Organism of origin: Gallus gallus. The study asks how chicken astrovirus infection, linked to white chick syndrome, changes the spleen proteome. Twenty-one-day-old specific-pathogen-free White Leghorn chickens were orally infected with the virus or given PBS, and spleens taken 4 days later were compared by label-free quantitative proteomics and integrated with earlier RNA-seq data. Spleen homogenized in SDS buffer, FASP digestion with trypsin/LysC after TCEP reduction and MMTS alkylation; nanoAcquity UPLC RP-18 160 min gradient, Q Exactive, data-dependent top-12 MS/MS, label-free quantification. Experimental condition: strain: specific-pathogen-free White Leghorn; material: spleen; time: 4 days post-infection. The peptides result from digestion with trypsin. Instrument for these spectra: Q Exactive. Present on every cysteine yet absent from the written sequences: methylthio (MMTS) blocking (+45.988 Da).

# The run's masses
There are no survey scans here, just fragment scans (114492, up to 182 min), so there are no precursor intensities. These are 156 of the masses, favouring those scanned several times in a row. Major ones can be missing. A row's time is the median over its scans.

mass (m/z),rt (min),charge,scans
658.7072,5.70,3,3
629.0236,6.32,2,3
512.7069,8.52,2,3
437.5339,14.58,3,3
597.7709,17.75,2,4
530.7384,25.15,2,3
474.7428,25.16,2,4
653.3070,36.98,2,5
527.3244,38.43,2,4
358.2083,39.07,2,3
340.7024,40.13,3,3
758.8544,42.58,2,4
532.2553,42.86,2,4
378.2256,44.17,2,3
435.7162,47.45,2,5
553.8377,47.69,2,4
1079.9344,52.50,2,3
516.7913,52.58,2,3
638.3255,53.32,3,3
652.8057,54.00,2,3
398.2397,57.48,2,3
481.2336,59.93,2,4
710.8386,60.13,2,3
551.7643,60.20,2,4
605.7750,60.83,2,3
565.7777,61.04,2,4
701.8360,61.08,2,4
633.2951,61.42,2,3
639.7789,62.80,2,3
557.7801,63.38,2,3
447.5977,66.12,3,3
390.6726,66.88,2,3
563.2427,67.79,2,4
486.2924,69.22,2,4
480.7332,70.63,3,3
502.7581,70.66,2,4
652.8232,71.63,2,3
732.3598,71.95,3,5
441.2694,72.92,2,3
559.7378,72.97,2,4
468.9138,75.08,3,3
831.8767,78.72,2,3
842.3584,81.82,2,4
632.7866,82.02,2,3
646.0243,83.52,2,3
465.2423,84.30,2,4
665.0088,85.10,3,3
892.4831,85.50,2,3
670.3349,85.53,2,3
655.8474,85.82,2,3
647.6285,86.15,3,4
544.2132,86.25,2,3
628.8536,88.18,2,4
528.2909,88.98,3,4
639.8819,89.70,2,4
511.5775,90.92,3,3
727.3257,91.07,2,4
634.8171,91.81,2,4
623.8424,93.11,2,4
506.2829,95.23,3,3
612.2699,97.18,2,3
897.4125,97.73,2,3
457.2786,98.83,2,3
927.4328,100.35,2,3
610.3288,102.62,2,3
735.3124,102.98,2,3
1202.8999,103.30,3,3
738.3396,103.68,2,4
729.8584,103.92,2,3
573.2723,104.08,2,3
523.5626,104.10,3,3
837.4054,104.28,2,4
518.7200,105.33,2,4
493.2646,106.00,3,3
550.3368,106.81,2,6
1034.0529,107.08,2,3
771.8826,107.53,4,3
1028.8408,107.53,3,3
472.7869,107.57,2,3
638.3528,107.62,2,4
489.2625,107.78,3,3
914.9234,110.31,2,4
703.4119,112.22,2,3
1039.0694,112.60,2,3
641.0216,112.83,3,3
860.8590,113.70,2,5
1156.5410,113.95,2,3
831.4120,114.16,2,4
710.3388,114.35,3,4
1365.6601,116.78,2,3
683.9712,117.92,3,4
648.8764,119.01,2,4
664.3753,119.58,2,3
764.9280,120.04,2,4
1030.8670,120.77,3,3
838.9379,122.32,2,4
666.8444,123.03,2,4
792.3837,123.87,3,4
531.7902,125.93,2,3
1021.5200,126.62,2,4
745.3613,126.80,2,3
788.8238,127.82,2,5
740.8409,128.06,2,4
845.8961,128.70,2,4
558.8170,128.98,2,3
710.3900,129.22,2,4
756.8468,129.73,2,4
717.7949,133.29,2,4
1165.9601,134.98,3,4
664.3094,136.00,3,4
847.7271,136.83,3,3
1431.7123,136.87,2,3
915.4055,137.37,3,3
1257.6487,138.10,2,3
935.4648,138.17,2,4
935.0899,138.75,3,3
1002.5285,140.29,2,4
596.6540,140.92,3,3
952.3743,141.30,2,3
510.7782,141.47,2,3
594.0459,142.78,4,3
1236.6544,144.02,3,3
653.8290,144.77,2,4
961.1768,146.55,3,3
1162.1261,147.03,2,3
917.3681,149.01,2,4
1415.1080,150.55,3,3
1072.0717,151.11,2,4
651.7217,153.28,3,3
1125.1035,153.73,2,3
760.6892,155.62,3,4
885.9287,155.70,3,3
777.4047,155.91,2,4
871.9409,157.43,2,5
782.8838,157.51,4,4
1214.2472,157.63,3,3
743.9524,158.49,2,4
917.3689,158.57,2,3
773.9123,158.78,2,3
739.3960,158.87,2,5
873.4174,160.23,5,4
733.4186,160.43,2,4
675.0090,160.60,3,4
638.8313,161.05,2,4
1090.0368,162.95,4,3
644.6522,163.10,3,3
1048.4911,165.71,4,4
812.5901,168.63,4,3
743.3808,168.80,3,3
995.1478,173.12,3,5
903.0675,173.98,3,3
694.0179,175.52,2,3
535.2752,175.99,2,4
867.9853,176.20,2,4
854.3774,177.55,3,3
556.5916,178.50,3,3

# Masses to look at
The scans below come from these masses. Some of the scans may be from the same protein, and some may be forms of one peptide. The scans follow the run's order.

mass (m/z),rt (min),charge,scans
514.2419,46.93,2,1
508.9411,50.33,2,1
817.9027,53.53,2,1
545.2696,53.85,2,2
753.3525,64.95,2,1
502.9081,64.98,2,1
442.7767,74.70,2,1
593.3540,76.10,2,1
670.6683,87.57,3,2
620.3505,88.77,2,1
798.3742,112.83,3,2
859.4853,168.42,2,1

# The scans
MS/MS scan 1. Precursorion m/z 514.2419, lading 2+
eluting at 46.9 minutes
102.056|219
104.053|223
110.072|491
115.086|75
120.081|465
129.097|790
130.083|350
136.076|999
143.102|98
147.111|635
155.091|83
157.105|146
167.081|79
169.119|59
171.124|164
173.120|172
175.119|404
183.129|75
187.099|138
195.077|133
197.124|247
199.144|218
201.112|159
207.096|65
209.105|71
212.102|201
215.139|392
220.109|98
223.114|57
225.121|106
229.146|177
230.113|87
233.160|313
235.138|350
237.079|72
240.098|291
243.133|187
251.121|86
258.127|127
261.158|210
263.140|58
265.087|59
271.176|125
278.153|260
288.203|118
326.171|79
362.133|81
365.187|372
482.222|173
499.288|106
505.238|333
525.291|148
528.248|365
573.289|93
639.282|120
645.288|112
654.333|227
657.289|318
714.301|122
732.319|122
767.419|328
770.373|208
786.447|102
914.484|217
Explained peaks:
102.056: E immonium
104.053: M immonium
136.076: Y immonium
147.111: y1
230.113: a2
240.098: b2-H2O
278.153: y2
365.187: y3
482.222: b4-H2O
505.238: parent-H2O++
528.248: y4
639.282: y5-H2O
645.288: b5-H2O
657.289: y5
732.319: b6-H2O
770.373: y6
Peptide call: QELEYSMK
Match probability: 0.99
Other possibilities: none
From: UTP--glucose-1-phosphate uridylyltransferase (UGP2, A0A1D5P0A1)

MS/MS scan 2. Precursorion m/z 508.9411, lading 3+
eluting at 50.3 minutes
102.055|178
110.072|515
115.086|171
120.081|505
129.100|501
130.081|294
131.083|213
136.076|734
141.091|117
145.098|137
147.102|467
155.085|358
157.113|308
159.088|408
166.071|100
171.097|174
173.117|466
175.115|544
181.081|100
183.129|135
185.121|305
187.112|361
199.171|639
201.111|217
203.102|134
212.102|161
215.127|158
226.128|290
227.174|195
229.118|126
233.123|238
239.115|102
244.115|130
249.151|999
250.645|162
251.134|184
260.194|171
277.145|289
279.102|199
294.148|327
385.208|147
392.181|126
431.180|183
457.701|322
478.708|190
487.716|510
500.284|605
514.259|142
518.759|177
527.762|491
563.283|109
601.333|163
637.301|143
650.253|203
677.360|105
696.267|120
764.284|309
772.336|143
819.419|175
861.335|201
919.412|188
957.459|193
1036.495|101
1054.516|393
Explained peaks:
102.055: E immonium
110.072: H immonium
129.100: y1-H2O
227.174: b2
514.259: y4
518.759: y9-H2O++
527.762: y9++
563.283: y10++
957.459: y8
1036.495: y9-H2O
1054.516: y9
Peptide call: ILATAPSNELEHTK as its M+1 isotope
Match probability: 0.85
Other possibilities: none
From: UTP--glucose-1-phosphate uridylyltransferase (UGP2, A0A1D5P0A1)

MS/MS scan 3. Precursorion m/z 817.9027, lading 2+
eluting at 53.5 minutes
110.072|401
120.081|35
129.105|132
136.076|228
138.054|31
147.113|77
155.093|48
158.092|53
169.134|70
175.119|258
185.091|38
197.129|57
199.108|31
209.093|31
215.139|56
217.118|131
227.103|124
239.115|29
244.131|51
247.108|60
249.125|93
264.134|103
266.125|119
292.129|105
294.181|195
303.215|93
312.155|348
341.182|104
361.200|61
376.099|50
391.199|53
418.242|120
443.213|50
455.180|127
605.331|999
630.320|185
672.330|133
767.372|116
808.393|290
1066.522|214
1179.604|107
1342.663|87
Explained peaks:
110.072: H immonium
136.076: Y immonium
147.113: y1
264.134: a2
292.129: b2
303.215: y2
418.242: y3
630.320: y5
767.372: y6
808.393: parent-H2O++
1066.522: y9
1179.604: y10
1342.663: y11
Peptide call: QYYIGEIHPDDRK as its M+1 isotope
Match probability: 0.99
Other possibilities: none
From: Cytochrome b5 type B (CYB5B, Q5ZI85)

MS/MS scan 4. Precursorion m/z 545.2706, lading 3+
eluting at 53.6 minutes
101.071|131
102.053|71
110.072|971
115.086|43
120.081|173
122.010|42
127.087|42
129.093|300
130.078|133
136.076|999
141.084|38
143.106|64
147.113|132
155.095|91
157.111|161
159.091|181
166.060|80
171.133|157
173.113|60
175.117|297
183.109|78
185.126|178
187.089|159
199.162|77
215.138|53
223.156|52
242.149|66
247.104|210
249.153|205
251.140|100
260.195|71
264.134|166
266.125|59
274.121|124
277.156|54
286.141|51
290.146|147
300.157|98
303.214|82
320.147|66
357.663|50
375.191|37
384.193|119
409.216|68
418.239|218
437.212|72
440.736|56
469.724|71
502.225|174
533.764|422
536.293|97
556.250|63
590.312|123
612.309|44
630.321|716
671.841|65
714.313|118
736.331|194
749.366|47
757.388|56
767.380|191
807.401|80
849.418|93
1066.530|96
Explained peaks:
101.071: a1
110.072: H immonium
136.076: Y immonium
147.113: y1
264.134: a2
274.121: b2-H2O
277.156: int YI
300.157: int IGE
303.214: y2
375.191: y6-H2O++
384.193: y6++
418.239: y3
437.212: int GEIH
440.736: y7++
533.764: y9++
590.312: y10++
612.309: y5-H2O
630.321: y5
671.841: y11++
736.331: b6-H2O
749.366: y6-H2O
767.380: y6
849.418: b7-H2O
1066.530: y9
Peptide call: QYYIGEIHPDDRK
Match probability: 0.99
Other possibilities: none
From: Cytochrome b5 type B (CYB5B, Q5ZI85)

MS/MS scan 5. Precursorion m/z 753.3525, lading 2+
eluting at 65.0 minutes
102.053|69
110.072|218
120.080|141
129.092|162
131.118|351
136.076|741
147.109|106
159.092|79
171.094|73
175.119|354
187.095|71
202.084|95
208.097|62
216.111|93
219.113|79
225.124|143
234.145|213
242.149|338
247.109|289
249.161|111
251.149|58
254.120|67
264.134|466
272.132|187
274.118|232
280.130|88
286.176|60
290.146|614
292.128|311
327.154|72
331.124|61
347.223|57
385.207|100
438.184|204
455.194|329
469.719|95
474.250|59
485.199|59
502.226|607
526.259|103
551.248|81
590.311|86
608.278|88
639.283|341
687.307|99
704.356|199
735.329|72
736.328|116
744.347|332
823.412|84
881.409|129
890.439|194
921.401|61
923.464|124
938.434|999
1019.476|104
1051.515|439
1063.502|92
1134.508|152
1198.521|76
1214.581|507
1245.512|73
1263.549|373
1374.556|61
Relative to scan 4, this peptide measures about 128.10 Da lighter. Shifted by that mass: scan 4's y2 to 175.119 (y1 here), y3 to 290.146 (y2 here), y5 to 502.226 (y4 here), y6 to 639.283 (y5 here), y9 to 938.434 (y8 here).
Explained peaks:
110.072: H immonium
136.076: Y immonium
175.119: y1
251.149: int IH
264.134: a2
272.132: y2-H2O
274.118: b2-H2O
290.146: y2
292.128: b2
455.194: b3
469.719: y8++
485.199: y4-NH3
502.226: y4
526.259: y9++
551.248: b4-NH3
608.278: b5-NH3
639.283: y5
736.328: b6-H2O
744.347: parent-H2O++
881.409: y7
921.401: y8-NH3
938.434: y8
1051.515: y9
1214.581: y10
Peptide call: QYYIGEIHPDDR
Match probability: 0.99
Other possibilities: none
From: Cytochrome b5 type B (CYB5B, Q5ZI85)

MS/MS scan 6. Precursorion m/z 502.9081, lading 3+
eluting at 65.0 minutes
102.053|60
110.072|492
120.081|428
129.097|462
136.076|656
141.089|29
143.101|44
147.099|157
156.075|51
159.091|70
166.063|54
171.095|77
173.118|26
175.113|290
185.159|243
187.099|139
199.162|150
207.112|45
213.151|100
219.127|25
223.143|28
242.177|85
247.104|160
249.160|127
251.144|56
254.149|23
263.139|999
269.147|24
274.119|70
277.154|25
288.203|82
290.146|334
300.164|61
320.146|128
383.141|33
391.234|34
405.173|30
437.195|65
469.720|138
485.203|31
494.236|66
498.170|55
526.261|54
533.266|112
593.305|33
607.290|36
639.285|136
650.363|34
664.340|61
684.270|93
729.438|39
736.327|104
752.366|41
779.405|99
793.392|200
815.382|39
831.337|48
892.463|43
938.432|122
Explained peaks:
102.053: E immonium
110.072: H immonium
136.076: Y immonium
274.119: b2-H2O
290.146: y2
320.146: y5++
405.173: y3
469.720: y8++
485.203: y4-NH3
494.236: b8-NH3++
526.261: y9++
607.290: b5-H2O
639.285: y5
736.327: b6-H2O
752.366: y6
938.432: y8
Peptide call: QYYIGEIHPDDR as its M+1 isotope
Match probability: 0.99
Other possibilities: none
From: Cytochrome b5 type B (CYB5B, Q5ZI85)

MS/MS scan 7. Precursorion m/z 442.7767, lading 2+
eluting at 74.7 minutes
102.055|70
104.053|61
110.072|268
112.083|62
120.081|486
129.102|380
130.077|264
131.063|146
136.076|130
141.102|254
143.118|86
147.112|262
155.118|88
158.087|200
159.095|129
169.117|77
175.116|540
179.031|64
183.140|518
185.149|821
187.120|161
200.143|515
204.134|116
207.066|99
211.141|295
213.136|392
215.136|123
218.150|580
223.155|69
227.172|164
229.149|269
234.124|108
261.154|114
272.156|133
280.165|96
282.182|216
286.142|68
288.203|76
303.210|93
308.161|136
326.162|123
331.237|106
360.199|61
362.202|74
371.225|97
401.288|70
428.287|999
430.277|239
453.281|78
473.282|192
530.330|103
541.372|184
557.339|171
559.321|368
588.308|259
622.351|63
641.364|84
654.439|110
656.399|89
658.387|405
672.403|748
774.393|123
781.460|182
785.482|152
Explained peaks:
102.055: a1
129.102: y1-H2O
147.112: y1
218.150: y2
331.237: y3
428.287: y4
541.372: y5
Peptide call: ETLLPIAK
Match probability: 0.98
Other possibilities: none
From: UTP--glucose-1-phosphate uridylyltransferase (UGP2, A0A1D5P0A1)

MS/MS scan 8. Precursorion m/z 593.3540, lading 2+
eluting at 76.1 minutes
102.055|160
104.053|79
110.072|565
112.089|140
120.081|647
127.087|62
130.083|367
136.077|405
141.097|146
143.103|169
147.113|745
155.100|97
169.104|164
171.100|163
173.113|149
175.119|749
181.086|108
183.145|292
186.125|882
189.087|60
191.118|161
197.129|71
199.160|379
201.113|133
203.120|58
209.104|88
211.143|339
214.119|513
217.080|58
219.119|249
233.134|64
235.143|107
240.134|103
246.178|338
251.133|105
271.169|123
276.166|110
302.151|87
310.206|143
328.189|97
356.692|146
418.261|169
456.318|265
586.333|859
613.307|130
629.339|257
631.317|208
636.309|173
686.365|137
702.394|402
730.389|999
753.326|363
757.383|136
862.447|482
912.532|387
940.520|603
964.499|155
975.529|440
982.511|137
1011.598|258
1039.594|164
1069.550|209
Explained peaks:
102.055: E immonium
112.089: R-NH3 immonium
120.081: F immonium
147.113: y1
246.178: y2
356.692: b6-H2O++
456.318: y4
613.307: b5-H2O
631.317: b5
702.394: a6
730.389: b6
912.532: a8
940.520: b8
1011.598: y9-H2O
1039.594: b9
Peptide call: REFPTVPLVK
Match probability: 0.50
Other possibilities: none
From: UTP--glucose-1-phosphate uridylyltransferase (UGP2, A0A1D5P0A1), if the peptide is right

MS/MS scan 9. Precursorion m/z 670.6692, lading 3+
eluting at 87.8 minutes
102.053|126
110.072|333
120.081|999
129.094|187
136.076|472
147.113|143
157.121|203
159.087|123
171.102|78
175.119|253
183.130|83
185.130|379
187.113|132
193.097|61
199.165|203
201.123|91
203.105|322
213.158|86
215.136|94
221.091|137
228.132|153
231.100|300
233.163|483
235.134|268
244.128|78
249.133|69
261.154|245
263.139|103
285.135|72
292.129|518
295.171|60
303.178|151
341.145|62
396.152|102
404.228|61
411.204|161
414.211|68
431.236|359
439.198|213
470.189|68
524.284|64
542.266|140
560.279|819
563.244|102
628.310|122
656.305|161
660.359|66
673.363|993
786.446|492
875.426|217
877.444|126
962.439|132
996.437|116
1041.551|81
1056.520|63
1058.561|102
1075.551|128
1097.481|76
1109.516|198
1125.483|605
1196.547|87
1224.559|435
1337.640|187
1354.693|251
Explained peaks:
102.053: E immonium
110.072: H immonium
120.081: F immonium
175.119: y1
213.158: int VL
233.163: a2
303.178: y3
341.145: int PGGE
396.152: int EEH
414.211: y4-NH3
431.236: y4
470.189: int PGGEE
542.266: y5-H2O
560.279: y5
563.244: b10++
628.310: a5
656.305: b5
673.363: y6
786.446: y7
875.426: y16++
996.437: b9
1125.483: b10
1224.559: b11
1337.640: b12
1354.693: y13
Peptide call: FLEEHPGGEEVLLEQAGR
Match probability: 0.99
Other possibilities: none
From: Cytochrome b5 type B (CYB5B, Q5ZI85)

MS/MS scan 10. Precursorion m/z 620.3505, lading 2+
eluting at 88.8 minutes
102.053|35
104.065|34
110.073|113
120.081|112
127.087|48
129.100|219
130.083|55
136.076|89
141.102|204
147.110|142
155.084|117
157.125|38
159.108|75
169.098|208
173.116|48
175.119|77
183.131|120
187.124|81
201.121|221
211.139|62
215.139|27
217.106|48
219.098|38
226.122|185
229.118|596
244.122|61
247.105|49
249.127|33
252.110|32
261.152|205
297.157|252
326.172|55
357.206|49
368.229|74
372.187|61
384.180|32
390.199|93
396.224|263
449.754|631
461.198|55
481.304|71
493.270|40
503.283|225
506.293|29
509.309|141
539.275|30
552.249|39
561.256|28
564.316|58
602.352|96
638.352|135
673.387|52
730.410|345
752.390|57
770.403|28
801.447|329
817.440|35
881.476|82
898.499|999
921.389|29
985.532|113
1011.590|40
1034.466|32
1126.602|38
Explained peaks:
141.102: int PA-CO
147.110: y1
169.098: int PA
201.121: a2
229.118: b2
261.152: y2
297.157: int PAGA
326.172: int DIP
372.187: y3-H2O
390.199: y3
396.224: int PAGAV
449.754: y9++
503.283: y4
506.293: y10++
509.309: int PAGAVL
602.352: y5
638.352: b7
673.387: y6
730.410: y7
801.447: y8
881.476: y9-NH3
898.499: y9
1011.590: y10
1126.602: y11
Peptide call: IDIPAGAVLENK
Match probability: 0.99
Other possibilities: none
From: UTP--glucose-1-phosphate uridylyltransferase (UGP2, A0A1D5P0A1)

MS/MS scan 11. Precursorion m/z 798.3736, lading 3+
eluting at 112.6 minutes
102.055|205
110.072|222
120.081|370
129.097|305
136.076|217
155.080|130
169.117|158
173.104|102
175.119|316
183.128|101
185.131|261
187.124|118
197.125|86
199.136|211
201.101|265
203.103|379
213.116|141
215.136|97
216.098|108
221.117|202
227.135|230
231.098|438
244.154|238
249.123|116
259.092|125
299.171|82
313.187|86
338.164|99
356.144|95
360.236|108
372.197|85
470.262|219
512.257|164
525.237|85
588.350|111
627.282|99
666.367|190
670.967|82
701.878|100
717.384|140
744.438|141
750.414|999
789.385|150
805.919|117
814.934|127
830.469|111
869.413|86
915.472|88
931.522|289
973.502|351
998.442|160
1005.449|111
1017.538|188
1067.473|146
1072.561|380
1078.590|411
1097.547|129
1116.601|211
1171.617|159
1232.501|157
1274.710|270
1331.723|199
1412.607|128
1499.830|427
Explained peaks:
102.055: E immonium
120.081: F immonium
155.080: int GP
175.119: y1
203.103: a2
231.098: b2
249.123: int FT
259.092: int EE
356.144: int EEP
360.236: y3
588.350: y5
666.367: y12++
717.384: y6
750.414: y14++
814.934: y15++
830.469: y7
931.522: y8
1078.590: y9
1274.710: y11
1331.723: y12
1499.830: y14
Peptide call: TEAGGCAEEPAGPVFTLEEVGKR
Match probability: 0.99
Other possibilities: none
From: Cytochrome b5 type B (CYB5B, Q5ZI85)

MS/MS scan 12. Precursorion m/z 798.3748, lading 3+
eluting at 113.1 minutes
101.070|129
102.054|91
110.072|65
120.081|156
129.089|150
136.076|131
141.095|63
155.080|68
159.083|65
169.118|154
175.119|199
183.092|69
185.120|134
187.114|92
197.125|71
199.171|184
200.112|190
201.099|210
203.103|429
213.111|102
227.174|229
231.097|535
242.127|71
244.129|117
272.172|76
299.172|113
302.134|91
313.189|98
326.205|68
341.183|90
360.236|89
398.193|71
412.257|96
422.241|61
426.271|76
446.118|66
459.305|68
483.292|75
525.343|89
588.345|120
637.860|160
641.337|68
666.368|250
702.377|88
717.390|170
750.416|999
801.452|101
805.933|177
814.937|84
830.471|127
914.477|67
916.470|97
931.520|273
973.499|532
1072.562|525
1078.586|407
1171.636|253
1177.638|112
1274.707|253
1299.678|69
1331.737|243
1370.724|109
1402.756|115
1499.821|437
Same precursor as scan 11. The peaks in common include scan 11's y8, y9, y11, y12, y12++, y14, y14++ and y15++.
Explained peaks:
102.054: E immonium
120.081: F immonium
155.080: int GP
175.119: y1
203.103: a2
231.097: b2
302.134: b3
360.236: y3
422.241: int PAGPV
459.305: y4
588.345: y5
637.860: y11++
666.368: y12++
717.390: y6
750.416: y14++
805.933: y15-H2O++
814.937: y15++
830.471: y7
931.520: y8
1078.586: y9
1274.707: y11
1331.737: y12
1402.756: y13
1499.821: y14
Peptide call: TEAGGCAEEPAGPVFTLEEVGKR
Match probability: 0.99
Other possibilities: none
From: Cytochrome b5 type B (CYB5B, Q5ZI85)

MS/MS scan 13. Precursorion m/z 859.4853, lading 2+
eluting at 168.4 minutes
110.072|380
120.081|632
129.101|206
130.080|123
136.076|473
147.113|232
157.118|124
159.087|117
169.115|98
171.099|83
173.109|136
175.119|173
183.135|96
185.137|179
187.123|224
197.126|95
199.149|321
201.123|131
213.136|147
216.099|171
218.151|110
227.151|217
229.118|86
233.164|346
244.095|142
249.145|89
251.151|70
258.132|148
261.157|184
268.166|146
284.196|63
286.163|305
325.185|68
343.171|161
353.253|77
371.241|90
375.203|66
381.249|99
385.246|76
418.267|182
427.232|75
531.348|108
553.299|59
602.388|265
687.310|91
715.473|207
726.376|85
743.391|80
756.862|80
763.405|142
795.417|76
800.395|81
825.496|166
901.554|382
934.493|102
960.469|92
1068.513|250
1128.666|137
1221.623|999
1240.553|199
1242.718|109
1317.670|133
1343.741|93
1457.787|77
Explained peaks:
120.081: F immonium
129.101: y1-H2O
147.113: y1
233.164: a2
261.157: b2
375.203: b3
385.246: int IALS
418.267: y4
531.348: y5
602.388: y6
687.310: b6-NH3
715.473: y7
800.395: b7-NH3
901.554: y8
1128.666: y10
1242.718: y11
1343.741: y12
1457.787: y13
Peptide call: IFNTNNLWIALSAIK
Match probability: 0.98
Other possibilities: none
From: UTP--glucose-1-phosphate uridylyltransferase (UGP2, A0A1D5P0A1)

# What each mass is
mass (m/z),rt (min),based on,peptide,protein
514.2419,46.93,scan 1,QELEYSMK,UGP2
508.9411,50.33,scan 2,ILATAPSNELEHTK as its M+1 isotope,UGP2
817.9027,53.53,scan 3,QYYIGEIHPDDRK as its M+1 isotope,CYB5B
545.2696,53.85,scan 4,QYYIGEIHPDDRK,CYB5B
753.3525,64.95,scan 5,QYYIGEIHPDDR,CYB5B
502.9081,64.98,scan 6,QYYIGEIHPDDR as its M+1 isotope,CYB5B
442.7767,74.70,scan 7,ETLLPIAK,UGP2
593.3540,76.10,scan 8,REFPTVPLVK (uncertain),"UGP2, if the peptide is right"
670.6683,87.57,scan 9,FLEEHPGGEEVLLEQAGR,CYB5B
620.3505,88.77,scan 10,IDIPAGAVLENK,UGP2
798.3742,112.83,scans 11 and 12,TEAGGCAEEPAGPVFTLEEVGKR,CYB5B
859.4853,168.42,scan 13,IFNTNNLWIALSAIK,UGP2

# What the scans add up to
- Scans 1, 2, 7, 10 and 13: 5 peptides of UTP--glucose-1-phosphate uridylyltransferase (UGP2, A0A1D5P0A1). These scans cover residues 26-33, 39-52, 199-206, 326-340 and 486-497 of its 508 residues. Scan 8 may belong here too.
- Scans 3, 4, 5, 6, 9, 11 and 12: 4 peptides of Cytochrome b5 type B (CYB5B, Q5ZI85). These scans cover residues 7-29, 49-66 and 87-99 of its 144 residues.